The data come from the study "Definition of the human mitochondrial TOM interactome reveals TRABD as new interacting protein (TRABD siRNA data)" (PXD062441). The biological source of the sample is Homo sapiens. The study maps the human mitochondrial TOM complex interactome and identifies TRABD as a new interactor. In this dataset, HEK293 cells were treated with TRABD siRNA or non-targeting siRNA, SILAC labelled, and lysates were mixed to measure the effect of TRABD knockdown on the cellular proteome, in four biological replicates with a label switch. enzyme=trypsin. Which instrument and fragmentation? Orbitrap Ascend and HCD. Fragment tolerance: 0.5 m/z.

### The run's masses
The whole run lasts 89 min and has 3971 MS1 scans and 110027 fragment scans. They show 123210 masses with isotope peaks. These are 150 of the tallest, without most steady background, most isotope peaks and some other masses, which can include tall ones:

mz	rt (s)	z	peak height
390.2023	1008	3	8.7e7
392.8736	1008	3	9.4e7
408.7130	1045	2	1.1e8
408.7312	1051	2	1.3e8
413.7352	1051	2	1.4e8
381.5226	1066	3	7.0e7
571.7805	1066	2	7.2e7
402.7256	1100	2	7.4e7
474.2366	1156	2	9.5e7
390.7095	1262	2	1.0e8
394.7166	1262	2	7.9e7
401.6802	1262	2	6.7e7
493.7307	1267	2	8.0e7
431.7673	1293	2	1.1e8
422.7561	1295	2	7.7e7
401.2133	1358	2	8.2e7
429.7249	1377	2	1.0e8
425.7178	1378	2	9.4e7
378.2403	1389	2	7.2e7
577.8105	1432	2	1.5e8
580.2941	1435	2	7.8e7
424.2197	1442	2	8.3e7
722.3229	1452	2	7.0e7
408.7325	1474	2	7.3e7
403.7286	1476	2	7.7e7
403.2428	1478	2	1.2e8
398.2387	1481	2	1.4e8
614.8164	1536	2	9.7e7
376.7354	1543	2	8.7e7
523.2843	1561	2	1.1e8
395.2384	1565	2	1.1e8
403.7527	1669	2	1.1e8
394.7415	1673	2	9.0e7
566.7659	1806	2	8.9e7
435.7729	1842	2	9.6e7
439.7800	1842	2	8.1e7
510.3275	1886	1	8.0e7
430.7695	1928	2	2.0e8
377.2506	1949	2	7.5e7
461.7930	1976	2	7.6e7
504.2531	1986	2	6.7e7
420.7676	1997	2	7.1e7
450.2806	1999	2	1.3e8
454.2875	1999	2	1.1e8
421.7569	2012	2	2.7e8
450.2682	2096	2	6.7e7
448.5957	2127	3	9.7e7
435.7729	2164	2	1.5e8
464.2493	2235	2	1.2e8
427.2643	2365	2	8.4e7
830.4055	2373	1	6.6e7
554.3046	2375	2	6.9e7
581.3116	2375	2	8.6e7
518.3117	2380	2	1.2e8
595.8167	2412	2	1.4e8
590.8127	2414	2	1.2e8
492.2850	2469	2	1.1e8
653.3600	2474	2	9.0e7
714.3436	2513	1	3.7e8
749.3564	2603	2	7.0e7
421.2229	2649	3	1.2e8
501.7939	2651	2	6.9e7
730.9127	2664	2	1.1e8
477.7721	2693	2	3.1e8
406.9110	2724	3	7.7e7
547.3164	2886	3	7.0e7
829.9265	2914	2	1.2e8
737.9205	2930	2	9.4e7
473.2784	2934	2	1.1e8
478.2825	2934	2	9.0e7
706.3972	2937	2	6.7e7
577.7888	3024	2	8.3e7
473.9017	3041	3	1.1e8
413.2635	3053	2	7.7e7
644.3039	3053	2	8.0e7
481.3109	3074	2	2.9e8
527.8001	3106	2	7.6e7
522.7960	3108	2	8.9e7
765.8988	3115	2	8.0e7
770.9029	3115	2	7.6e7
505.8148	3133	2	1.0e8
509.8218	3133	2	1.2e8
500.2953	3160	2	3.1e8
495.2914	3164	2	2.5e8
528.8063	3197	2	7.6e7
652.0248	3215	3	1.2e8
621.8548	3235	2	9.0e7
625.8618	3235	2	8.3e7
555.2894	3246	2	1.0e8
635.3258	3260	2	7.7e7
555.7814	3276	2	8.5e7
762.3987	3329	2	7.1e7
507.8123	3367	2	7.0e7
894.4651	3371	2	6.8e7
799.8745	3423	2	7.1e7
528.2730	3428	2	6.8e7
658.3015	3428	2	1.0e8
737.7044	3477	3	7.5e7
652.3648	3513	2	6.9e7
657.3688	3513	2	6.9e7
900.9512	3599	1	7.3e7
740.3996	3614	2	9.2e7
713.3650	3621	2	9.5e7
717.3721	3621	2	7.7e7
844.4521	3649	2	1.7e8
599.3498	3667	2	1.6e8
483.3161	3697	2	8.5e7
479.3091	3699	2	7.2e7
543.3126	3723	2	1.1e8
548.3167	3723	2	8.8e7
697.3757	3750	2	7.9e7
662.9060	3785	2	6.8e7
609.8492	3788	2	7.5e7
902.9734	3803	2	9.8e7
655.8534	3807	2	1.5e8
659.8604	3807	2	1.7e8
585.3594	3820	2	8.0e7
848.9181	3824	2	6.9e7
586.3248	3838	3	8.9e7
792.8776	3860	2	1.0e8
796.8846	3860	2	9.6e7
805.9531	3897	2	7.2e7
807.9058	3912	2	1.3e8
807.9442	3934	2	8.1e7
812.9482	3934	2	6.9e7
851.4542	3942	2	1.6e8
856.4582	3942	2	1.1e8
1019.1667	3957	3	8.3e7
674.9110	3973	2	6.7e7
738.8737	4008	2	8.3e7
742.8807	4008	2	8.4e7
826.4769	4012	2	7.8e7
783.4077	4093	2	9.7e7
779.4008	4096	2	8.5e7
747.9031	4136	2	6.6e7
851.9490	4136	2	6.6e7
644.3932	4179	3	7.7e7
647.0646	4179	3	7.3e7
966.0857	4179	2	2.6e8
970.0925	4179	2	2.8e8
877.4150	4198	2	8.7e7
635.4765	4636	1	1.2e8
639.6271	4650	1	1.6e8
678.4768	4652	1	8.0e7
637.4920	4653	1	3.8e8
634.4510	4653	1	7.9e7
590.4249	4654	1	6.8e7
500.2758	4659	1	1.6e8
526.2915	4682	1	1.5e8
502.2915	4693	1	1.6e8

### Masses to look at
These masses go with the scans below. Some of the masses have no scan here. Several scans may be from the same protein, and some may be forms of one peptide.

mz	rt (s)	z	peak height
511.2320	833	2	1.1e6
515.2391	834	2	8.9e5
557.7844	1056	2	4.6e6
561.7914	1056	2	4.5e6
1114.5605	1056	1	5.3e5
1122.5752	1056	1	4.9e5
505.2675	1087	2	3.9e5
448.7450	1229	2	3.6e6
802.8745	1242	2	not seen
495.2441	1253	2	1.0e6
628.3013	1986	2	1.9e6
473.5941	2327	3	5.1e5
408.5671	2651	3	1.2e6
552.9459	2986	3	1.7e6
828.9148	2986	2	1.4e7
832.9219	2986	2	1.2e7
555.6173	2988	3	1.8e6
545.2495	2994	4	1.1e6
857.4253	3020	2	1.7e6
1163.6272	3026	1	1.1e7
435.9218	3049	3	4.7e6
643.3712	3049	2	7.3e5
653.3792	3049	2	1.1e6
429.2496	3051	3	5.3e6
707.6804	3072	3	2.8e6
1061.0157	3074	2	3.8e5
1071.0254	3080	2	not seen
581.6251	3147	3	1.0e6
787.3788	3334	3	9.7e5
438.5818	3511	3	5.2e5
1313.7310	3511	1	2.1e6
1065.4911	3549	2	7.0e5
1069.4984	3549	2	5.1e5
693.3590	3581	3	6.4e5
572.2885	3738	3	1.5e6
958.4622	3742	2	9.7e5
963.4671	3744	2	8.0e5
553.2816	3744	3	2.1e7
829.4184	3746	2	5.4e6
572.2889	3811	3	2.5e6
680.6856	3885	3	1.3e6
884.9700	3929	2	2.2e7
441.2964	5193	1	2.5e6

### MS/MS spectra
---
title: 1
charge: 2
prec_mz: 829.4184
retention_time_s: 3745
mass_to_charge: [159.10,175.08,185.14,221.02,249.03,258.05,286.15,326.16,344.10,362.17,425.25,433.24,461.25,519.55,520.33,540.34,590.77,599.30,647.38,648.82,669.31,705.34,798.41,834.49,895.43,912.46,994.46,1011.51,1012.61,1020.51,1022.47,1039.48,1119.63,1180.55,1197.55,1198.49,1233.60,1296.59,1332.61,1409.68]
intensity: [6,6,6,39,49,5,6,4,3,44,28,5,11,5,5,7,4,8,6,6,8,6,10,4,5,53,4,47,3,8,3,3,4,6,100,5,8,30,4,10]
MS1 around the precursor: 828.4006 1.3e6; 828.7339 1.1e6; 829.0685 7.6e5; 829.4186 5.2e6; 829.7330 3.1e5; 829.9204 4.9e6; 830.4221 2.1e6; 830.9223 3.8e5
Candidate: TFLVWVNEEDHLR
Assignment confidence: near certain
Also possible: nothing close
Protein: Creatine kinase B-type (CKB, P12277)
Annotated peaks: 159.10 = W immonium; 175.08 = y1; 221.02 = a2; 249.03 = b2; 344.10 = b3-H2O; 362.17 = b3; 425.25 = y3; 433.24 = a4; 461.25 = b4; 540.34 = y4; 599.30 = y9^2+; 647.38 = b5; 648.82 = y10^2+; 669.31 = y5; 705.34 = y11^2+; 798.41 = y6; 895.43 = y7-NH3; 912.46 = y7; 994.46 = y8-NH3; 1011.51 = y8; 1012.61 = y8 13C; 1180.55 = y9-NH3; 1197.55 = y9; 1198.49 = y9 13C; 1233.60 = b10; 1296.59 = y10; 1409.68 = y11

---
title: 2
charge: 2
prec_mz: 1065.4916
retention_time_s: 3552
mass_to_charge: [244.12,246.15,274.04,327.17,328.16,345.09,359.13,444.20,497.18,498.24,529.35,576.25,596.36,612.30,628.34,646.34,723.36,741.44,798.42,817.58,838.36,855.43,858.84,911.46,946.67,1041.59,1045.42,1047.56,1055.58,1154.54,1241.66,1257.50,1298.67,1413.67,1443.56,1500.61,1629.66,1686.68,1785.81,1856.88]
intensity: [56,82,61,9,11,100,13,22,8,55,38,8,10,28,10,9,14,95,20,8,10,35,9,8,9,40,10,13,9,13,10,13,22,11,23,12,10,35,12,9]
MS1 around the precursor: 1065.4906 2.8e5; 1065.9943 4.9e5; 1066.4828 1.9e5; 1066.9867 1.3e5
Candidate: C[Carbamidomethyl]IAVGESDGSIWNPDGIDPK
Assignment confidence: near certain
Also possible: nothing close
Protein: Glutamate dehydrogenase 1, mitochondrial (GLUD1, P00367) (or a close relative)
Annotated peaks: 244.12 = y2; 246.15 = a2; 274.04 = b2; 327.17 = b3-H2O; 345.09 = b3; 359.13 = y3; 444.20 = b4; 529.35 = y5; 612.30 = b6-H2O; 723.36 = y7-H2O; 741.44 = y7; 838.36 = y8-NH3; 855.43 = y8; 1041.59 = y9; 1154.54 = y10; 1241.66 = y11; 1257.50 = b12-H2O; 1298.67 = y12; 1413.67 = y13; 1500.61 = y14; 1629.66 = y15; 1686.68 = y16; 1785.81 = y17; 1856.88 = y18

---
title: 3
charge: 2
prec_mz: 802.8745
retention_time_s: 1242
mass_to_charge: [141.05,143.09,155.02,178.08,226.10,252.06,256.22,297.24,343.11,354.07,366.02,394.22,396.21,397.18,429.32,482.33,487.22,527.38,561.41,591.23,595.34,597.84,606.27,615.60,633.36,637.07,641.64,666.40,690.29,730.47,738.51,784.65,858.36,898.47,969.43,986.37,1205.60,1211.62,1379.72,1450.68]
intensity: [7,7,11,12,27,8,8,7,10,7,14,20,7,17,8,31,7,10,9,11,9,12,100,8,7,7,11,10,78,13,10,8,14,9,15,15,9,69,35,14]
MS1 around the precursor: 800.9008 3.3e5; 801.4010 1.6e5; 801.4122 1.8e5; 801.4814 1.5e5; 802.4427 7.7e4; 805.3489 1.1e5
Candidate: GPAPAPQQC[Carbamidomethyl]SEPETK[Label:13C(6)15N(2)]
Assignment confidence: near certain
Also possible: nothing close
Protein: Rab-like protein 6 (RABL6, Q3YEC7)
Annotated peaks: 155.02 = b2 or y1; 226.10 = b3; 256.22 = y2; 366.02 = a5; 394.22 = b5; 482.33 = y4; 606.27 = y10^2+; 690.29 = y12^2+; 730.47 = b8-NH3; 858.36 = y7; 969.43 = y8-NH3; 986.37 = y8; 1211.62 = y10; 1379.72 = y12; 1450.68 = y13 or b14

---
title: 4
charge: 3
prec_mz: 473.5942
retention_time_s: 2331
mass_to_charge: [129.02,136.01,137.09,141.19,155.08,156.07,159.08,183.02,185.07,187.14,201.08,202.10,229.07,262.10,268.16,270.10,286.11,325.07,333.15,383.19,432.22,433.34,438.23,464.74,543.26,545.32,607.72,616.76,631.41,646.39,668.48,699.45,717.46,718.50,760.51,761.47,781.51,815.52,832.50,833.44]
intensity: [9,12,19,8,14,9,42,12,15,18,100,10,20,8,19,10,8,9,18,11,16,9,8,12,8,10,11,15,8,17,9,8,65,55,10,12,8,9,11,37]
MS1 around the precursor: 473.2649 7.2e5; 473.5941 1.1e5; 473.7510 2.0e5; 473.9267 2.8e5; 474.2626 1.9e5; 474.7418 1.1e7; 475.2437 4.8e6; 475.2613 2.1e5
Candidate: SVEEGK[Label:13C(6)15N(2)]IDGIIDK[Label:13C(6)15N(2)]
Assignment confidence: near certain
Also possible: nothing close
Protein: Synapse-associated protein 1 (SYAP1, Q96A49)
Annotated peaks: 137.09 = y1-H2O; 155.08 = y1; 159.08 = a2; 187.14 = b2; 270.10 = y2; 383.19 = y3; 616.76 = y11^2+; 668.48 = y6; 781.51 = y7

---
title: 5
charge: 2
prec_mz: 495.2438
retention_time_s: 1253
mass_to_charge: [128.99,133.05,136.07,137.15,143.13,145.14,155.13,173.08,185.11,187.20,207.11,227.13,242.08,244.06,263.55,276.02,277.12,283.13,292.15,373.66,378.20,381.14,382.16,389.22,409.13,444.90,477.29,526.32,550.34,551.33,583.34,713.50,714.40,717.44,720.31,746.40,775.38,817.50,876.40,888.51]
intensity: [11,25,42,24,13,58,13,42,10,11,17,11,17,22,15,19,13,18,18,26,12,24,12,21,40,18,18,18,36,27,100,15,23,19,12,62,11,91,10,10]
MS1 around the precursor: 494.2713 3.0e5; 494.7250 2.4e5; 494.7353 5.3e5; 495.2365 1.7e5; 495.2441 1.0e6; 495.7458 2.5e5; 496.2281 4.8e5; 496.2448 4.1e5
Candidate: TAAYGHFGR[Label:13C(6)15N(4)]
Assignment confidence: near certain
Also possible: nothing close
Protein: S-adenosylmethionine synthase isoform type-2 (MAT2A, P31153)
Annotated peaks: 136.07 = Y immonium; 145.14 = a2; 155.13 = b2-H2O; 173.08 = b2; 185.11 = y1; 242.08 = y2; 244.06 = b3; 292.15 = y5^2+ or b6-H2O^2+; 373.66 = y6^2+; 389.22 = y3; 409.13 = y7^2+; 444.90 = y8^2+; 526.32 = y4; 583.34 = y5; 746.40 = y6; 817.50 = y7; 888.51 = y8

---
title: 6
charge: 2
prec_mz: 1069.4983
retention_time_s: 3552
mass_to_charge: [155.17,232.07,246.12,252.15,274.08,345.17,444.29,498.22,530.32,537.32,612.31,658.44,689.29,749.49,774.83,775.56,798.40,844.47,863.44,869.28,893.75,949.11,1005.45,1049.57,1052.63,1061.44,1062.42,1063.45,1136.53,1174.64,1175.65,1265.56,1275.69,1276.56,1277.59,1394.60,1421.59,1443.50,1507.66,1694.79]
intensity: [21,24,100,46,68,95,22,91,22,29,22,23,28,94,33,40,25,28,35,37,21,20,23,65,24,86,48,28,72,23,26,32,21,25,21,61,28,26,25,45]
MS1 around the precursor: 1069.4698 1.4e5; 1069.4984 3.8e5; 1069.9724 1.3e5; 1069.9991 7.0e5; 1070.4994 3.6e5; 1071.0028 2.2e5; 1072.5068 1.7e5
Relative to scan 2, this peptide measures about 8.01 Da heavier. Shared peaks include scan 2's b2, b3 and b4. Shifted by that mass: that scan's y2 to 252.15, y5 to 537.32, y7 to 749.49, y8 to 863.44, y9 to 1049.57.
Candidate: C[Carbamidomethyl]IAVGESDGSIWNPDGIDPK[Label:13C(6)15N(2)]
Assignment confidence: near certain
Also possible: nothing close
Protein: Glutamate dehydrogenase 1, mitochondrial (GLUD1, P00367) (or a close relative)
Annotated peaks: 155.17 = y1; 246.12 = a2; 252.15 = y2; 274.08 = b2; 345.17 = b3; 444.29 = b4; 537.32 = y5; 612.31 = b6-H2O; 689.29 = a7; 749.49 = y7; 863.44 = y8; 1049.57 = y9; 1061.44 = prec-NH3^2+; 1275.69 = b12; 1421.59 = y13; 1694.79 = y16

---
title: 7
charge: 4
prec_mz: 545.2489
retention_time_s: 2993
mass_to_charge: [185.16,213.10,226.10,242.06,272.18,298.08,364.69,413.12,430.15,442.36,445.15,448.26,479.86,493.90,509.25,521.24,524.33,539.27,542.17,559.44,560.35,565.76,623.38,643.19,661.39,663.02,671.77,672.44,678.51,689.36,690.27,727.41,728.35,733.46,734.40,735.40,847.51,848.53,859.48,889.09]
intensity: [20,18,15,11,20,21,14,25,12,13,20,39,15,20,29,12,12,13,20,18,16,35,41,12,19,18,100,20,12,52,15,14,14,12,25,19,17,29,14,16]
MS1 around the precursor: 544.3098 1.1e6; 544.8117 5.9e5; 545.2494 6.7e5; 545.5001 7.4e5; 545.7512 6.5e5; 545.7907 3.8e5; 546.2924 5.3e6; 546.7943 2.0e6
Candidate: FPAEDEFPDLSAHNNHMAK[Label:13C(6)15N(2)]
Assignment confidence: near certain
Also possible: nothing close
Protein: Creatine kinase B-type (CKB, P12277)
Annotated peaks: 226.10 = y2; 298.08 = b3-H2O; 445.15 = b4; 448.26 = y12^3+; 509.25 = y9^2+; 542.17 = b5-H2O; 565.76 = y10^2+; 623.38 = y11^2+; 671.77 = y12^2+; 689.36 = b6; 690.27 = b6 13C; 859.48 = y7

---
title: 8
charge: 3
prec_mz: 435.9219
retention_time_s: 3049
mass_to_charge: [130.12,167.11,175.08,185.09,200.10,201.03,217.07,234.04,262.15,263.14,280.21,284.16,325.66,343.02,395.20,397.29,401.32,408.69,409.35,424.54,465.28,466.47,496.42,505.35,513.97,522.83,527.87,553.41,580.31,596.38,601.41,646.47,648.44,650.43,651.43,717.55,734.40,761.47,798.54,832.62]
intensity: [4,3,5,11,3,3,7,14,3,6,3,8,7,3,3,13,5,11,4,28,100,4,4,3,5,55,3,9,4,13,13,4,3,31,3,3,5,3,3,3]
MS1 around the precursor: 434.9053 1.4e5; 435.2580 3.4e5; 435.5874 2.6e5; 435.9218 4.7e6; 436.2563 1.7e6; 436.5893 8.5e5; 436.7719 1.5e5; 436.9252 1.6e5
Candidate: NFDLR[Label:13C(6)15N(4)]PGVIVR[Label:13C(6)15N(4)]
Assignment confidence: near certain
Also possible: nothing close
Protein: S-adenosylmethionine synthase isoform type-2 (MAT2A, P31153) (or a close relative)
Annotated peaks: 167.11 = y1-H2O; 185.09 = y1; 234.04 = a2; 262.15 = b2; 284.16 = y2; 325.66 = y6^2+; 397.29 = y3; 408.69 = y7^2+; 465.28 = y8^2+; 496.42 = y4; 522.83 = y9^2+; 553.41 = y5; 596.38 = y10^2+; 650.43 = y6; 651.43 = y6 13C

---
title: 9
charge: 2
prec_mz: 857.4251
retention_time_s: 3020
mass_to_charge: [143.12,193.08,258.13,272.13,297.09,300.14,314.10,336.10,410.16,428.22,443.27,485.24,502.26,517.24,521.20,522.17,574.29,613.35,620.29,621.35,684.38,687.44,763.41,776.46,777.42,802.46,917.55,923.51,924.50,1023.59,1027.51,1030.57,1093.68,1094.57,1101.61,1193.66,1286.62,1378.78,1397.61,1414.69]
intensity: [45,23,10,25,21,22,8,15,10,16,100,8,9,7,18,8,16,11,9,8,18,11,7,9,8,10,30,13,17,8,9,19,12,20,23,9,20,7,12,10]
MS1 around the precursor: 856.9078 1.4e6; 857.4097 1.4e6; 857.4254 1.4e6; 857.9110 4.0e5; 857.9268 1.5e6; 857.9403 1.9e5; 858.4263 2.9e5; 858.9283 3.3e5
Candidate: [Carbamidomethyl]-LEQGQAIDDLMPAQK
Assignment confidence: likely
Also possible: nothing close
Protein: Creatine kinase B-type (CKB, P12277), if the peptide is right
Annotated peaks: 143.12 = a1; 258.13 = y2-NH3; 272.13 = a2; 300.14 = b2; 410.16 = b3-H2O; 428.22 = b3; 443.27 = y4; 485.24 = b4; 574.29 = y5; 613.35 = b5; 684.38 = b6; 687.44 = y6; 763.41 = y14-H2O^2+; 802.46 = y7; 917.55 = y8; 1027.51 = b9; 1030.57 = y9; 1101.61 = y10; 1286.62 = y12; 1397.61 = y13-NH3; 1414.69 = y13

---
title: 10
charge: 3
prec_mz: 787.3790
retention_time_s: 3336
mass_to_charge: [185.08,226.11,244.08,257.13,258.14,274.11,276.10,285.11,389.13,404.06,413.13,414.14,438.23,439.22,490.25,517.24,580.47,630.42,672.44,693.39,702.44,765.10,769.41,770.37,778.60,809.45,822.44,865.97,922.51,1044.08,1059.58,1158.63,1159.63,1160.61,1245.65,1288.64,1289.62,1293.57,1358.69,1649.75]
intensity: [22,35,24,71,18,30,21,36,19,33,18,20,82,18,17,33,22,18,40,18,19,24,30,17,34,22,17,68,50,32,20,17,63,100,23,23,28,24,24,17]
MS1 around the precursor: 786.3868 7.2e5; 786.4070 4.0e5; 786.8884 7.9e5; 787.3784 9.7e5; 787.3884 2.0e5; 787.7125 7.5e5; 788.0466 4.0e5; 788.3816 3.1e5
Candidate: IC[Carbamidomethyl]DQISDAVLDAHLQQDPDAK[Label:13C(6)15N(2)]
Assignment confidence: near certain
Also possible: nothing close
Protein: S-adenosylmethionine synthase isoform type-2 (MAT2A, P31153)
Annotated peaks: 226.11 = y2; 274.11 = b2; 389.13 = b3; 438.23 = y4; 439.22 = y4 13C; 517.24 = b4; 630.42 = b5; 765.10 = y14^2+; 809.45 = y7; 822.44 = y15^2+; 865.97 = y16^2+; 922.51 = y8; 1044.08 = y19^2+; 1059.58 = y9; 1245.65 = y11; 1358.69 = y12

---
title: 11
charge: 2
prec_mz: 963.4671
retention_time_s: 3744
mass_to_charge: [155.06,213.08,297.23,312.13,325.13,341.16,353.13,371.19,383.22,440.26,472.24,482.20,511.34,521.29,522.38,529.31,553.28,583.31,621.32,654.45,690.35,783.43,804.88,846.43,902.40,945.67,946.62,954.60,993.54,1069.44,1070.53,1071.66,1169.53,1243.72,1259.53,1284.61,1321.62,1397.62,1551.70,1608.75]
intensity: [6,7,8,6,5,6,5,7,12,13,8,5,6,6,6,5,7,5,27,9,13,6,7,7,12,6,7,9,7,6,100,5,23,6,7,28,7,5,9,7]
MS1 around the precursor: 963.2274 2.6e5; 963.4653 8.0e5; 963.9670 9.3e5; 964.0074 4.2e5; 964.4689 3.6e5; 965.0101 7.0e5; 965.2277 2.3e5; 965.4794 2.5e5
Candidate: GFIGPGIDVPAPDMSTGER[Label:13C(6)15N(4)]
Assignment confidence: near certain
Also possible: nothing close
Protein: Glutamate dehydrogenase 1, mitochondrial (GLUD1, P00367)
Annotated peaks: 297.23 = y2-NH3; 353.13 = y3-H2O; 371.19 = y3; 511.34 = b6-H2O; 529.31 = b6; 690.35 = y6; 804.88 = y16^2+; 902.40 = y8; 954.60 = prec-H2O^2+; 1070.53 = y10; 1071.66 = y10 13C; 1169.53 = y11; 1284.61 = y12; 1397.62 = y13; 1551.70 = y15; 1608.75 = y16

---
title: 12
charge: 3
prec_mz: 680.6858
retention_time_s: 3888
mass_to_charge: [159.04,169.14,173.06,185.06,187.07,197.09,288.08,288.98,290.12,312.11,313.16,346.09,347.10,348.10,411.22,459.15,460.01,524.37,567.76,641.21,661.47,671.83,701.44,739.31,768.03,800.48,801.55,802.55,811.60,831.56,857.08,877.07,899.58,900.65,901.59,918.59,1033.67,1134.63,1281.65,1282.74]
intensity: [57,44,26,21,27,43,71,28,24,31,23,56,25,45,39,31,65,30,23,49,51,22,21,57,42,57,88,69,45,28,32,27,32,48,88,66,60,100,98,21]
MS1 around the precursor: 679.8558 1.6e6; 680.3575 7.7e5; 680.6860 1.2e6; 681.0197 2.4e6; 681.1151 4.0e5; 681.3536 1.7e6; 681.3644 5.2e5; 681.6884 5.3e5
Candidate: TGEMSGPVFTDSGIHIILR[Label:13C(6)15N(4)]
Assignment confidence: near certain
Also possible: nothing close
Protein: Peptidyl-prolyl cis-trans isomerase NIMA-interacting 1 (PIN1, Q13526)
Annotated peaks: 159.04 = b2; 185.06 = y1; 288.08 = b3; 411.22 = y3; 460.01 = y8^2+; 524.37 = y4; 567.76 = y10^2+; 641.21 = y11^2+; 661.47 = y5; 739.31 = y13^2+; 768.03 = y14^2+; 811.60 = y15^2+; 831.56 = y7; 877.07 = y16^2+; 918.59 = y8; 1033.67 = y9; 1134.63 = y10; 1281.65 = y11; 1282.74 = y11 13C

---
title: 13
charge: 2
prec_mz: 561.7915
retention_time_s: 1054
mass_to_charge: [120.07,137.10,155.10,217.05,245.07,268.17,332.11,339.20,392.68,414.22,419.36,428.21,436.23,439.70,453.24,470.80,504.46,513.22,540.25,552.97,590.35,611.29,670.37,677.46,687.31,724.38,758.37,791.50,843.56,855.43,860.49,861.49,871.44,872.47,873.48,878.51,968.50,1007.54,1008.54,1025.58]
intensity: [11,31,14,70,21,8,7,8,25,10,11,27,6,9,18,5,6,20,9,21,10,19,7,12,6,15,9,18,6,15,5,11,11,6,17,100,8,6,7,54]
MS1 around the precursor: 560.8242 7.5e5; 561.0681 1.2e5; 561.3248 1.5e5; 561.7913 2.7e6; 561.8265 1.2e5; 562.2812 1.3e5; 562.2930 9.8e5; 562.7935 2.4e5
Candidate: PFSNSHNALK[Label:13C(6)15N(2)]
Assignment confidence: near certain
Also possible: nothing close
Protein: Creatine kinase B-type (CKB, P12277)
Annotated peaks: 120.07 = F immonium; 137.10 = y1-H2O; 155.10 = y1; 217.05 = a2; 245.07 = b2; 268.17 = y2; 332.11 = b3; 339.20 = y3 or y6^2+; 392.68 = b7^2+; 428.21 = b4-H2O; 436.23 = y4-NH3; 439.70 = y8^2+; 453.24 = y4; 504.46 = y9-H2O^2+; 513.22 = y9^2+; 552.97 = prec-H2O^2+; 590.35 = y5; 670.37 = b6; 677.46 = y6; 791.50 = y7; 855.43 = b8; 860.49 = y8-H2O; 861.49 = y8-NH3; 878.51 = y8; 968.50 = b9; 1007.54 = y9-H2O; 1008.54 = y9-NH3; 1025.58 = y9

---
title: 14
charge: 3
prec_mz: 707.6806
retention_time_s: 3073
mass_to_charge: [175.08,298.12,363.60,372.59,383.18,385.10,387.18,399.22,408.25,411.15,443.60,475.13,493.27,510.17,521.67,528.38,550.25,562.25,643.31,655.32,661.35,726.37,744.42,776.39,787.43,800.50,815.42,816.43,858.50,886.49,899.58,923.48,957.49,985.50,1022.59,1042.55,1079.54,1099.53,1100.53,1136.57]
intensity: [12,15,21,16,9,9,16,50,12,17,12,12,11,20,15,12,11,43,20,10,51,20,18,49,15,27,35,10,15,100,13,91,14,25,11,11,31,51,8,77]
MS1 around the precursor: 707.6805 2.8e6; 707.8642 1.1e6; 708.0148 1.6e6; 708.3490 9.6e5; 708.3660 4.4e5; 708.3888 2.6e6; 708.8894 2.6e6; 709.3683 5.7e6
Candidate: RGTGGVDTAAVGGVFDVSNADR
Assignment confidence: near certain
Also possible: nothing close
Protein: Creatine kinase B-type (CKB, P12277)
Annotated peaks: 175.08 = y1; 298.12 = b3-NH3; 408.25 = b9^2+; 411.15 = b5-H2O; 475.13 = y4; 493.27 = b11^2+; 521.67 = b12^2+; 528.38 = b6; 550.25 = b13^2+; 562.25 = y5; 643.31 = b7; 661.35 = y6; 726.37 = b8-H2O; 744.42 = b8; 776.39 = y7; 787.43 = a9; 815.42 = b9; 816.43 = b9 13C; 858.50 = a10; 886.49 = b10; 923.48 = y8; 985.50 = b11; 1022.59 = y9; 1042.55 = b12; 1079.54 = y10; 1099.53 = b13; 1100.53 = b13 13C; 1136.57 = y11

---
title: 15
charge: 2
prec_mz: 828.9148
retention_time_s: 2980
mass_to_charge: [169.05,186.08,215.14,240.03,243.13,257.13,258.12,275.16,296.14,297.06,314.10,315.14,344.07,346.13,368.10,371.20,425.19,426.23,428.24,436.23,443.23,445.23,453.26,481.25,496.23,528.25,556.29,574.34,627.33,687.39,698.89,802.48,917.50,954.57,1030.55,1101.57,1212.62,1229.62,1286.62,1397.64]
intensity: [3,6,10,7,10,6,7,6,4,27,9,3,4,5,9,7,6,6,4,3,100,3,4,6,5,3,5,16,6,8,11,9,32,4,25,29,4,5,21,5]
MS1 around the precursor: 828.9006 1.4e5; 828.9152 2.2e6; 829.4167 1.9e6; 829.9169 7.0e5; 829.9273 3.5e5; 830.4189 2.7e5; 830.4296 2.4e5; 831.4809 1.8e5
Candidate: LEQGQAIDDLMPAQK
Assignment confidence: near certain
Also possible: nothing close
Protein: Creatine kinase B-type (CKB, P12277)
Annotated peaks: 215.14 = a2; 243.13 = b2; 257.13 = y2-H2O; 258.12 = y2-NH3; 275.16 = y2; 346.13 = y3; 371.20 = b3; 425.19 = y4-H2O; 426.23 = y4-NH3; 428.24 = b4; 443.23 = y4; 528.25 = a5; 574.34 = y5; 627.33 = b6; 687.39 = y6; 698.89 = y13-H2O^2+; 802.48 = y7; 917.50 = y8; 1030.55 = y9; 1101.57 = y10; 1212.62 = y11-NH3; 1229.62 = y11; 1286.62 = y12; 1397.64 = y13-NH3

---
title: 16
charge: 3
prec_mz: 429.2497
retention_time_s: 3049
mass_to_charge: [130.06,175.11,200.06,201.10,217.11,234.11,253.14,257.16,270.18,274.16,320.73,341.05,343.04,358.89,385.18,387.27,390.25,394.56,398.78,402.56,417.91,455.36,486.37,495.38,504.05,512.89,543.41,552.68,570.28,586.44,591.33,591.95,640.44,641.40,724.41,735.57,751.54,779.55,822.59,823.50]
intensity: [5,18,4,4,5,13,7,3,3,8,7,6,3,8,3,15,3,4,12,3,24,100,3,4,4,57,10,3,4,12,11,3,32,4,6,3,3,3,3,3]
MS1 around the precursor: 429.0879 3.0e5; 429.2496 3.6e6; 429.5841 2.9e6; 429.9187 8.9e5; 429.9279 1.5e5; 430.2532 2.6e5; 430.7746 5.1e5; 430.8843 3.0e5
Relative to scan 8, this peptide measures about 20.02 Da lighter. Shifted by that mass, divided by the ion's charge: scan 8's y7^2+ to 398.78, y8^2+ to 455.36, y9^2+ to 512.89, y10^2+ to 586.44.
Candidate: NFDLRPGVIVR
Assignment confidence: near certain
Also possible: nothing close
Protein: S-adenosylmethionine synthase isoform type-2 (MAT2A, P31153) (or a close relative)
Annotated peaks: 175.11 = y1; 234.11 = a2; 257.16 = y2-NH3; 274.16 = y2; 320.73 = y6^2+; 387.27 = y3; 398.78 = y7^2+; 455.36 = y8^2+; 486.37 = y4; 512.89 = y9^2+; 543.41 = y5; 586.44 = y10^2+; 640.44 = y6; 641.40 = y6 13C

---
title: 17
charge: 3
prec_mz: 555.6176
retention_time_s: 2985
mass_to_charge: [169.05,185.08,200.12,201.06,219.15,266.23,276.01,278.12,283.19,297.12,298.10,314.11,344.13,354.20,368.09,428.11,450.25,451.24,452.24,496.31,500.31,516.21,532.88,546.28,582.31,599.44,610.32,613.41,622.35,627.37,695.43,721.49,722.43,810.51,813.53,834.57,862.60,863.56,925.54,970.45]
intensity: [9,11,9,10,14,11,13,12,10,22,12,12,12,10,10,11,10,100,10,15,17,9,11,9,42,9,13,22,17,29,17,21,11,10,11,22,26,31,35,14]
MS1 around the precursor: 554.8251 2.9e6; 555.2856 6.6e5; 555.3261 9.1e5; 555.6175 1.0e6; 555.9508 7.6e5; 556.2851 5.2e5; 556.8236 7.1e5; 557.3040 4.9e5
Relative to scan 15, the neutral mass is about 8.02 Da heavier. Shared peaks include scan 15's b6. Shifted by that mass: that scan's y2 to 283.19, y3 to 354.20, y4 to 451.24, y5 to 582.31, y6 to 695.43.
Candidate: LEQGQAIDDLMPAQK[Label:13C(6)15N(2)]
Assignment confidence: near certain
Also possible: nothing close
Protein: Creatine kinase B-type (CKB, P12277)
Annotated peaks: 283.19 = y2; 354.20 = y3; 428.11 = b4 or b8^2+; 451.24 = y4; 452.24 = y4 13C; 546.28 = y10-H2O^2+; 582.31 = y5; 610.32 = b6-NH3 or y11-H2O^2+; 627.37 = b6; 695.43 = y6; 810.51 = y7; 925.54 = y8; 970.45 = b9

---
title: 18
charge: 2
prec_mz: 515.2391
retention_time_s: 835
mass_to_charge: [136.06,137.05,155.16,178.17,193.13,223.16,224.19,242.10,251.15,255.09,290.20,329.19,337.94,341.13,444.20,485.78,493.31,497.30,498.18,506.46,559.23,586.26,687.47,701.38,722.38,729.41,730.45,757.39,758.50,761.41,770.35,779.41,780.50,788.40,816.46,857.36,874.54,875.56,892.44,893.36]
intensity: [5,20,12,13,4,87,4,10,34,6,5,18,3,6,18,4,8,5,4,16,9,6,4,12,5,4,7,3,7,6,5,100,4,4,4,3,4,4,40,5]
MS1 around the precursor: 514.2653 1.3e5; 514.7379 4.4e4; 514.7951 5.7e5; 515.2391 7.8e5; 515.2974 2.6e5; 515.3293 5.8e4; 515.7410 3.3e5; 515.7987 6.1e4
Candidate: HIGYDDSSK[Label:13C(6)15N(2)]
Assignment confidence: near certain
Also possible: nothing close
Protein: S-adenosylmethionine synthase isoform type-2 (MAT2A, P31153)
Annotated peaks: 136.06 = Y immonium; 137.05 = y1-H2O; 155.16 = y1; 223.16 = a2; 242.10 = y2; 251.15 = b2; 290.20 = b3-H2O; 329.19 = y3; 444.20 = y4; 506.46 = prec-H2O^2+; 559.23 = y5; 586.26 = b5; 701.38 = b6; 722.38 = y6; 761.41 = y7-H2O; 770.35 = b7-H2O; 779.41 = y7; 780.50 = y7 13C; 788.40 = b7; 857.36 = b8-H2O; 874.54 = y8-H2O; 892.44 = y8; 893.36 = y8 13C

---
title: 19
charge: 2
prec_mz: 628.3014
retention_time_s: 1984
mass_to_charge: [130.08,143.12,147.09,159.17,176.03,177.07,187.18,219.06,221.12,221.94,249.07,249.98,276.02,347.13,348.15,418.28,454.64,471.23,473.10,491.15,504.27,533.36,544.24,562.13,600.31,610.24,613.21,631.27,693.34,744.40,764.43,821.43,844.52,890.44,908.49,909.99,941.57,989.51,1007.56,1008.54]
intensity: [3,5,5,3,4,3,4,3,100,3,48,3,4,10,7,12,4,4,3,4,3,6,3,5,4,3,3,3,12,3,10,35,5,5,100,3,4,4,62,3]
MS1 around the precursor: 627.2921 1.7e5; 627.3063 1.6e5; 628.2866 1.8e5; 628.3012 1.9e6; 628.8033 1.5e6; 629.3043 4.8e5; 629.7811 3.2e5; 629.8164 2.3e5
Candidate: TFVSGAC[Carbamidomethyl]DASIK
Assignment confidence: near certain
Also possible: nothing close
Protein: Guanine nucleotide-binding protein G(I)/G(S)/G(T) subunit beta-2 (GNB2, P62879)
Annotated peaks: 130.08 = y1-NH3; 147.09 = y1; 221.12 = a2; 249.07 = b2; 347.13 = y3; 418.28 = y4; 504.27 = y10^2+; 533.36 = y5; 693.34 = y6; 764.43 = y7; 821.43 = y8; 890.44 = y9-H2O; 908.49 = y9; 989.51 = y10-H2O; 1007.56 = y10; 1008.54 = y10 13C

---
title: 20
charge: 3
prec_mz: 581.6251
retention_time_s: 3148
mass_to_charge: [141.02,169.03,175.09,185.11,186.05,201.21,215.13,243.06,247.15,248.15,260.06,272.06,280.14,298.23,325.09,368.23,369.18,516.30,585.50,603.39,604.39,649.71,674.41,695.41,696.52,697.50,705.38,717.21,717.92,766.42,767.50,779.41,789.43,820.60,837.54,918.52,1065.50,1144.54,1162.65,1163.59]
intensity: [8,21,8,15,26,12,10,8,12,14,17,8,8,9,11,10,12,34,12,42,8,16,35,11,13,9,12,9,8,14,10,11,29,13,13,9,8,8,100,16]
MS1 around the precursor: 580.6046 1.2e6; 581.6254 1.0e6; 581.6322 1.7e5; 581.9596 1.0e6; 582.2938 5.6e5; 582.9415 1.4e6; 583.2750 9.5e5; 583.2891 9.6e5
Candidate: GQMQK[Label:13C(6)15N(2)]PFEDASFALR[Label:13C(6)15N(4)]
Assignment confidence: near certain
Also possible: nothing close
Protein: Peptidyl-prolyl cis-trans isomerase NIMA-interacting 1 (PIN1, Q13526)
Annotated peaks: 169.03 = b2-NH3; 185.11 = y1; 186.05 = b2; 280.14 = y2-H2O; 298.23 = y2; 369.18 = y3; 516.30 = y4; 603.39 = y5; 604.39 = y5 13C; 649.71 = y11^2+; 674.41 = y6; 779.41 = y13^2+; 789.43 = y7; 918.52 = y8; 1065.50 = y9; 1144.54 = y10-H2O; 1162.65 = y10; 1163.59 = y10 13C

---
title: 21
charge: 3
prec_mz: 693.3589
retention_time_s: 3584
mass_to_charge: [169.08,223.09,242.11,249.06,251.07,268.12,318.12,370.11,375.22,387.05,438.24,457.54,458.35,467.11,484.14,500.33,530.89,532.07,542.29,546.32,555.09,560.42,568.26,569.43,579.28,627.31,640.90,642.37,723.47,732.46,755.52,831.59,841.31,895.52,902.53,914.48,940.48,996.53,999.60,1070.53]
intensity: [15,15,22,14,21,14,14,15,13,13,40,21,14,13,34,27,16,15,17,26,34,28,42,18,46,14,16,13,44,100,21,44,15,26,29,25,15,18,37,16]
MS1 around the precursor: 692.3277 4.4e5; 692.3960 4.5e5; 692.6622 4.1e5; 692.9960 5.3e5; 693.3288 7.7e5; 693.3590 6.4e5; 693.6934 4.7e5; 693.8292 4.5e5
Candidate: K[Label:13C(6)15N(2)]AC[Carbamidomethyl]GDSTLTQITAGLDPVGR[Label:13C(6)15N(4)]
Assignment confidence: very likely
Also possible: nothing close
Protein: Guanine nucleotide-binding protein G(I)/G(S)/G(T) subunit beta-2 (GNB2, P62879)
Annotated peaks: 242.11 = y2; 438.24 = y4; 627.31 = b6; 723.47 = y7; 841.31 = b8; 895.52 = y9; 914.48 = a9; 1070.53 = b10

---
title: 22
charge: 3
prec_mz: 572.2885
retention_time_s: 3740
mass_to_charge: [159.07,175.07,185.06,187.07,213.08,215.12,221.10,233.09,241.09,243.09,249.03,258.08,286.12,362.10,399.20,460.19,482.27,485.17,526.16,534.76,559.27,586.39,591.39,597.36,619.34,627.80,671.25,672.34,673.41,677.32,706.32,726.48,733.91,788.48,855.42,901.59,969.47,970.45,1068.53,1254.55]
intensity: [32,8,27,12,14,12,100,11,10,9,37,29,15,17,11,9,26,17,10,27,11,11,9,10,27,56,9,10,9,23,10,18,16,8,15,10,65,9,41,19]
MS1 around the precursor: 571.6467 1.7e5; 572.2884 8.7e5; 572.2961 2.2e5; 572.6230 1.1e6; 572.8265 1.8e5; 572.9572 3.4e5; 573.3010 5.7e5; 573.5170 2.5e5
Compared with scan 1, this peptide measures about 57.02 Da heavier. Shared peaks include that scan's b2, b3 and y1. Shifted by that mass: that scan's y3 to 482.27, y4 to 597.36, y5 to 726.48, y6 to 855.42, y7 to 969.47.
Candidate: TFLVWVNEEDH[Carbamidomethyl]LR
Assignment confidence: likely
Also possible: nothing close
Protein: Creatine kinase B-type (CKB, P12277), if the peptide is right
Annotated peaks: 159.07 = W immonium; 175.07 = y1; 221.10 = a2; 249.03 = b2; 286.12 = y6^3+; 362.10 = b3; 482.27 = y3; 485.17 = y7^2+; 534.76 = y8^2+; 597.36 = y4; 627.80 = y9^2+; 677.32 = y10^2+; 726.48 = y5; 733.91 = y11^2+; 855.42 = y6; 969.47 = y7; 970.45 = y7 13C; 1068.53 = y8; 1254.55 = y9

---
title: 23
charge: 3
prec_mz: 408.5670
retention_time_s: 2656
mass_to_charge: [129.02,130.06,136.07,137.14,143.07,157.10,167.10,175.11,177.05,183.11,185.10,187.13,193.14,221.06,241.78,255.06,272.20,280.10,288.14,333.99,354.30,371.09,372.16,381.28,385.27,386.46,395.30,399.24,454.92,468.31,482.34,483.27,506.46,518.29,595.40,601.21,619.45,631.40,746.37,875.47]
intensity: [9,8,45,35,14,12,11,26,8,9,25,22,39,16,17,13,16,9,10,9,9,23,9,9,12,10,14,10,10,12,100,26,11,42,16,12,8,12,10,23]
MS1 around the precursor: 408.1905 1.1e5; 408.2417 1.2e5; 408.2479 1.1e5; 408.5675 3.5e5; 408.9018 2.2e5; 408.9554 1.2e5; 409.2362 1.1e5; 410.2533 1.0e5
Candidate: LVK[Label:13C(6)15N(2)]EEVFWR[Label:13C(6)15N(4)]
Assignment confidence: near certain
Also possible: nothing close
Protein: Synapse-associated protein 1 (SYAP1, Q96A49)
Annotated peaks: 167.10 = y1-H2O; 175.11 = b3^2+; 185.10 = y1; 371.09 = y2 or y8^3+; 506.46 = y7^2+; 518.29 = y3; 746.37 = y5; 875.47 = y6

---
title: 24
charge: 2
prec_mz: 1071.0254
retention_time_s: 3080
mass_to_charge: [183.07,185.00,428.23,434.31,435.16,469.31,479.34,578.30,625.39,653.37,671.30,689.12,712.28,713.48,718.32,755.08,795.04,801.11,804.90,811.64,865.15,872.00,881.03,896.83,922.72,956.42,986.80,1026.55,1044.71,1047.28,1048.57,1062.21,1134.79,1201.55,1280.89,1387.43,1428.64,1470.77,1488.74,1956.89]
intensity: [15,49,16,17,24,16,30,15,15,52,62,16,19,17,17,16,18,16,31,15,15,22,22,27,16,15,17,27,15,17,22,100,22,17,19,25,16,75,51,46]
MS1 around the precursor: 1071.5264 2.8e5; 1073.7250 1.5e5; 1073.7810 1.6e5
Candidate: R[Label:13C(6)15N(4)]GTGGVDTAAVGGVFDVSNADR[Label:13C(6)15N(4)]
Assignment confidence: toss-up
Also possible: nothing close
Protein: Creatine kinase B-type (CKB, P12277), if the peptide is right
Annotated peaks: 185.00 = y1; 625.39 = a7; 653.37 = b7; 671.30 = y6; 1062.21 = prec-H2O^2+; 1387.43 = y14; 1470.77 = b16; 1488.74 = y15; 1956.89 = b21

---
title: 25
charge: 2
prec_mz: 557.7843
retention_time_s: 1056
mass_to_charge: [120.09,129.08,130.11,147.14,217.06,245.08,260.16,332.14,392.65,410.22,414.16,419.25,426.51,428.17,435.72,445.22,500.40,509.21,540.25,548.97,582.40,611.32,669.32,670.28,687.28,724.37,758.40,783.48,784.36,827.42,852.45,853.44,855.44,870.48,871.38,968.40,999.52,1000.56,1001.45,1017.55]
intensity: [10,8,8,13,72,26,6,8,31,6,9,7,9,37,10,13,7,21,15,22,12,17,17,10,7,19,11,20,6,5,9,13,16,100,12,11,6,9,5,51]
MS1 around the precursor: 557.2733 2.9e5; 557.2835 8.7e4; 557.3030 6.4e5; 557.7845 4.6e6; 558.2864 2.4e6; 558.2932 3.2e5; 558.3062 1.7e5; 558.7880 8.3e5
Against scan 13, the neutral mass is about 8.01 Da lighter. The peaks in common include that scan's b2, b3, b8 and b9. Shifted by that mass: that scan's y1 to 147.14, y2 to 260.16, y4 to 445.22, y5 to 582.40, y6 to 669.32.
Candidate: PFSNSHNALK
Assignment confidence: near certain
Also possible: nothing close
Protein: Creatine kinase B-type (CKB, P12277)
Annotated peaks: 120.09 = F immonium; 129.08 = y1-H2O; 130.11 = y1-NH3; 147.14 = y1; 217.06 = a2; 245.08 = b2; 260.16 = y2; 332.14 = b3; 392.65 = y7^2+ or b7^2+; 419.25 = b8-H2O^2+; 428.17 = b4-H2O or b8^2+; 435.72 = y8^2+; 445.22 = y4; 500.40 = y9-H2O^2+; 509.21 = y9^2+; 548.97 = prec-H2O^2+; 582.40 = y5; 669.32 = y6; 783.48 = y7; 784.36 = b7; 827.42 = a8; 852.45 = y8-H2O; 853.44 = y8-NH3; 855.44 = b8; 870.48 = y8; 871.38 = y8 13C; 968.40 = b9; 999.52 = y9-H2O; 1000.56 = y9-NH3; 1001.45 = y9-NH3 13C; 1017.55 = y9

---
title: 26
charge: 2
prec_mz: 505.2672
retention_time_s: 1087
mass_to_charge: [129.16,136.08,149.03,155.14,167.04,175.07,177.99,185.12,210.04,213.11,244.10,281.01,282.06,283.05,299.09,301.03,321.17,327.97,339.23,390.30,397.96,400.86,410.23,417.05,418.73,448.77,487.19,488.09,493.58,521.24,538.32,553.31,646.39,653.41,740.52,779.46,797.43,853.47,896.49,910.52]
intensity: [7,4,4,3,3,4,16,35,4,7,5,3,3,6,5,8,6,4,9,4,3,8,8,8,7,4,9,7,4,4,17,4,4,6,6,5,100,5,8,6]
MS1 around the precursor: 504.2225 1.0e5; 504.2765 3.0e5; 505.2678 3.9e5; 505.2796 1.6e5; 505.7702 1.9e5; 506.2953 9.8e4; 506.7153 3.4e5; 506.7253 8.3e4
Candidate: LVGSDQAPGR[Label:13C(6)15N(4)]
Assignment confidence: near certain
Also possible: nothing close
Protein: Rab-like protein 6 (RABL6, Q3YEC7)
Annotated peaks: 185.12 = y1; 213.11 = b2; 321.17 = y3-H2O; 339.23 = y3 or b4-H2O; 410.23 = y4; 448.77 = y9^2+; 521.24 = y5-NH3; 538.32 = y5; 779.46 = y8-H2O; 797.43 = y8; 896.49 = y9

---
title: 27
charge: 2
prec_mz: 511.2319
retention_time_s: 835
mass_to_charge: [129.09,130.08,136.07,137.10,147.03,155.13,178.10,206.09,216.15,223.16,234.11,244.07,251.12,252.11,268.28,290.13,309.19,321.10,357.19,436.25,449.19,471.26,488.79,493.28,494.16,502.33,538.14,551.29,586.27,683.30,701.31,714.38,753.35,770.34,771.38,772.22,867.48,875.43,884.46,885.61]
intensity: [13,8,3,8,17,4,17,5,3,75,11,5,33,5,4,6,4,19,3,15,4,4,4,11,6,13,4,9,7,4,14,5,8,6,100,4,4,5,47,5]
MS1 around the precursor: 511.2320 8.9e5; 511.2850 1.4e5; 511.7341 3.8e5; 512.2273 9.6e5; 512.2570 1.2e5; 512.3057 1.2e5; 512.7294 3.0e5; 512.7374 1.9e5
Relative to scan 18, this peptide measures about 8.01 Da lighter. Recurring here: scan 18's b2, b5 and b6. Moved by the same mass: scan 18's y1 to 147.03, y2 to 234.11, y3 to 321.10, y4 to 436.25, y5 to 551.29.
Candidate: HIGYDDSSK
Assignment confidence: near certain
Also possible: nothing close
Protein: S-adenosylmethionine synthase isoform type-2 (MAT2A, P31153)
Annotated peaks: 129.09 = y1-H2O; 136.07 = Y immonium; 147.03 = y1; 216.15 = y2-H2O; 223.16 = a2; 234.11 = y2; 251.12 = b2; 290.13 = b3-H2O; 321.10 = y3; 436.25 = y4; 471.26 = b4; 502.33 = prec-H2O^2+; 551.29 = y5; 586.27 = b5; 683.30 = b6-H2O; 701.31 = b6; 714.38 = y6; 753.35 = y7-H2O; 770.34 = b7-H2O; 771.38 = y7; 772.22 = y7 13C; 867.48 = y8-NH3; 875.43 = b8; 884.46 = y8; 885.61 = y8 13C

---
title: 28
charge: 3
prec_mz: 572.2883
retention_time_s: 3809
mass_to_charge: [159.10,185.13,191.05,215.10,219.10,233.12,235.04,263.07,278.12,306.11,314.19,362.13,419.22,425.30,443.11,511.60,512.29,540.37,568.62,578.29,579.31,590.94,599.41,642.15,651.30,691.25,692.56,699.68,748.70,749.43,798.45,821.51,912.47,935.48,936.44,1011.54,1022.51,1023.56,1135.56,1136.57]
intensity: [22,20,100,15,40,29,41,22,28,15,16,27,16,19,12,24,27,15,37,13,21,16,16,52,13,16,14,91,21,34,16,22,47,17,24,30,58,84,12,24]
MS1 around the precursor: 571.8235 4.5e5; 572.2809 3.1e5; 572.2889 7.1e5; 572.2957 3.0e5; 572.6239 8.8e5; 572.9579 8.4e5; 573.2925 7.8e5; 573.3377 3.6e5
Relative to scan 1, this peptide measures about 57.02 Da heavier. Shared peaks include that scan's y3, y4, y6, y7, y8 and y9^2+. Shifted by that mass: that scan's b2 to 306.11, b3 to 419.22.
Candidate: [Carbamidomethyl]-TFLVWVNEEDHLR
Assignment confidence: likely
Also possible: nothing close
Protein: Creatine kinase B-type (CKB, P12277), if the peptide is right
Annotated peaks: 278.12 = a2; 306.11 = b2; 419.22 = b3; 425.30 = y3; 540.37 = y4; 579.31 = b9-H2O^2+; 599.41 = y9^2+; 651.30 = y5-H2O; 798.45 = y6; 912.47 = y7; 1011.54 = y8

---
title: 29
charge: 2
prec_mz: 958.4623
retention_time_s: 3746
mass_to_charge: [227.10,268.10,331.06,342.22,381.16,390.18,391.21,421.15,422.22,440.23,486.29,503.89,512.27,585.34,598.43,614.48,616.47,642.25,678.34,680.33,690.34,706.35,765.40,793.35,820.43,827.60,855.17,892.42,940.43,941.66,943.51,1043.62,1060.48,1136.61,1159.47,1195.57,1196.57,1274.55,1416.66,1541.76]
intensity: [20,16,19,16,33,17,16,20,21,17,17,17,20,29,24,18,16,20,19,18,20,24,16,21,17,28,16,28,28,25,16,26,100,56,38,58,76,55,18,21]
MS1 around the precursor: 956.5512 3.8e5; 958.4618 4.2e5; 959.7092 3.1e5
Relative to scan 11, the neutral mass is about 10.01 Da lighter. Shifted by that mass: scan 11's y6 to 680.33, y8 to 892.42, y10 to 1060.48, y11 to 1159.47, y12 to 1274.55.
Candidate: GFIGPGIDVPAPDMSTGER
Assignment confidence: very likely
Also possible: nothing close
Protein: Glutamate dehydrogenase 1, mitochondrial (GLUD1, P00367)
Annotated peaks: 512.27 = b6-NH3; 642.25 = b7; 680.33 = y6; 892.42 = y8; 1060.48 = y10; 1159.47 = y11; 1274.55 = y12; 1541.76 = y15

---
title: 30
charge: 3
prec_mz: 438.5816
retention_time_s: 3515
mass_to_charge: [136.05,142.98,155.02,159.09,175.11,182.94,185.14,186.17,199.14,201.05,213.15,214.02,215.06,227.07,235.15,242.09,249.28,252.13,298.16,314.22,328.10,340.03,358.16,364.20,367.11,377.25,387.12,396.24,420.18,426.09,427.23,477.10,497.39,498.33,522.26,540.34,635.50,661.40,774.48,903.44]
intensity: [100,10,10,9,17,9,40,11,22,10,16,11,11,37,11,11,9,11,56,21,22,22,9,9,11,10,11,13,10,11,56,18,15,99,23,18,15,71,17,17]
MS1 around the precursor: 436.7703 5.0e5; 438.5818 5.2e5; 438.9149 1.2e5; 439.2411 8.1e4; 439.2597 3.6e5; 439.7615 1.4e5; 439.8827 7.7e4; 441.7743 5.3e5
Candidate: VLTPELYAELR[Label:13C(6)15N(4)]
Assignment confidence: near certain
Also possible: nothing close
Protein: Creatine kinase B-type (CKB, P12277)
Annotated peaks: 136.05 = Y immonium; 185.14 = y1; 213.15 = b2; 298.16 = y2; 314.22 = b3; 427.23 = y3; 498.33 = y4; 522.26 = b5-H2O; 540.34 = b5; 661.40 = y5; 774.48 = y6; 903.44 = y7

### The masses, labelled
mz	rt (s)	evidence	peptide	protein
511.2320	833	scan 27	HIGYDDSSK	MAT2A
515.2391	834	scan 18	HIGYDDSSK[Label:13C(6)15N(2)]	MAT2A
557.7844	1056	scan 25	PFSNSHNALK	CKB
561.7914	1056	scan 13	PFSNSHNALK[Label:13C(6)15N(2)]	CKB
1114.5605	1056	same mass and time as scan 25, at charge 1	PFSNSHNALK	CKB
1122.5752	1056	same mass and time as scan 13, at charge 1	PFSNSHNALK[Label:13C(6)15N(2)]	CKB
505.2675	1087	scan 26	LVGSDQAPGR[Label:13C(6)15N(4)]	RABL6
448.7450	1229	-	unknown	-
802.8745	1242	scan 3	GPAPAPQQC[Carbamidomethyl]SEPETK[Label:13C(6)15N(2)]	RABL6
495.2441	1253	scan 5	TAAYGHFGR[Label:13C(6)15N(4)]	MAT2A
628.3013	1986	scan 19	TFVSGAC[Carbamidomethyl]DASIK	GNB2
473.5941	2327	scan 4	SVEEGK[Label:13C(6)15N(2)]IDGIIDK[Label:13C(6)15N(2)]	SYAP1
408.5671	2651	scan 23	LVK[Label:13C(6)15N(2)]EEVFWR[Label:13C(6)15N(4)]	SYAP1
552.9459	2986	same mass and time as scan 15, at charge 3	LEQGQAIDDLMPAQK	CKB
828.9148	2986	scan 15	LEQGQAIDDLMPAQK	CKB
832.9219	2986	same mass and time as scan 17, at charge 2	LEQGQAIDDLMPAQK[Label:13C(6)15N(2)]	CKB
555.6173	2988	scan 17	LEQGQAIDDLMPAQK[Label:13C(6)15N(2)]	CKB
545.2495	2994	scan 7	FPAEDEFPDLSAHNNHMAK[Label:13C(6)15N(2)]	CKB
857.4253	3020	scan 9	[Carbamidomethyl]-LEQGQAIDDLMPAQK (uncertain)	CKB, if the peptide is right
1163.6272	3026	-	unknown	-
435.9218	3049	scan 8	NFDLR[Label:13C(6)15N(4)]PGVIVR[Label:13C(6)15N(4)]	MAT2A (or a close relative)
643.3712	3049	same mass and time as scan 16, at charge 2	NFDLRPGVIVR	MAT2A (or a close relative)
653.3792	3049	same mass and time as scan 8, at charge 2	NFDLR[Label:13C(6)15N(4)]PGVIVR[Label:13C(6)15N(4)]	MAT2A (or a close relative)
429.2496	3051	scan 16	NFDLRPGVIVR	MAT2A (or a close relative)
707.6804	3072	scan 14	RGTGGVDTAAVGGVFDVSNADR	CKB
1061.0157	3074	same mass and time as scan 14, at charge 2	RGTGGVDTAAVGGVFDVSNADR	CKB
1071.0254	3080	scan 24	R[Label:13C(6)15N(4)]GTGGVDTAAVGGVFDVSNADR[Label:13C(6)15N(4)] (uncertain)	CKB, if the peptide is right
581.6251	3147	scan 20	GQMQK[Label:13C(6)15N(2)]PFEDASFALR[Label:13C(6)15N(4)]	PIN1
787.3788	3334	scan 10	IC[Carbamidomethyl]DQISDAVLDAHLQQDPDAK[Label:13C(6)15N(2)]	MAT2A
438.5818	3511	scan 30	VLTPELYAELR[Label:13C(6)15N(4)]	CKB
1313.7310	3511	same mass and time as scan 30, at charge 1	VLTPELYAELR[Label:13C(6)15N(4)]	CKB
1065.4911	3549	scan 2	C[Carbamidomethyl]IAVGESDGSIWNPDGIDPK	GLUD1 (or a close relative)
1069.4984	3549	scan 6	C[Carbamidomethyl]IAVGESDGSIWNPDGIDPK[Label:13C(6)15N(2)]	GLUD1 (or a close relative)
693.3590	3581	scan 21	K[Label:13C(6)15N(2)]AC[Carbamidomethyl]GDSTLTQITAGLDPVGR[Label:13C(6)15N(4)]	GNB2
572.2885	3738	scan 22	TFLVWVNEEDH[Carbamidomethyl]LR (uncertain)	CKB, if the peptide is right
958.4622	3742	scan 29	GFIGPGIDVPAPDMSTGER	GLUD1
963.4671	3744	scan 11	GFIGPGIDVPAPDMSTGER[Label:13C(6)15N(4)]	GLUD1
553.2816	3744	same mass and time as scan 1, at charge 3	TFLVWVNEEDHLR	CKB
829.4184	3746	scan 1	TFLVWVNEEDHLR	CKB
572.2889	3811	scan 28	[Carbamidomethyl]-TFLVWVNEEDHLR (uncertain)	CKB, if the peptide is right
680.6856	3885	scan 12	TGEMSGPVFTDSGIHIILR[Label:13C(6)15N(4)]	PIN1
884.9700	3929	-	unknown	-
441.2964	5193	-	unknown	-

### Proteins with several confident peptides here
- Scans 1, 7, 13, 14, 15, 17, 25 and 30: 6 peptides of Creatine kinase B-type (CKB, P12277). These scans cover residues 2-11, 14-43, 224-236, 320-341 and 367-381 of its 381 residues. Scans 9, 22, 24 and 28 may belong here too.
- Scans 2, 6, 11 and 29: 2 peptides of Glutamate dehydrogenase 1, mitochondrial (GLUD1, P00367). These scans cover residues 213-231 and 327-346 of its 558 residues. 1 of the peptides could also come from a close relative.
- Scans 3 and 26: 2 peptides of Rab-like protein 6 (RABL6, Q3YEC7). These scans cover residues 8-17 and 483-497 of its 729 residues.
- Scans 4 and 23: 2 peptides of Synapse-associated protein 1 (SYAP1, Q96A49). These scans cover residues 86-98 and 192-200 of its 352 residues.
- Scans 5, 8, 10, 16, 18 and 27: 4 peptides of S-adenosylmethionine synthase isoform type-2 (MAT2A, P31153). These scans cover residues 33-53, 89-97, 352-362 and 374-382 of its 395 residues. 1 of the peptides could also come from a close relative.
- Scans 12 and 20: 2 peptides of Peptidyl-prolyl cis-trans isomerase NIMA-interacting 1 (PIN1, Q13526). These scans cover residues 128-161 of its 163 residues.
- Scans 19 and 21: 2 peptides of Guanine nucleotide-binding protein G(I)/G(S)/G(T) subunit beta-2 (GNB2, P62879). These scans cover residues 23-42 and 198-209 of its 340 residues.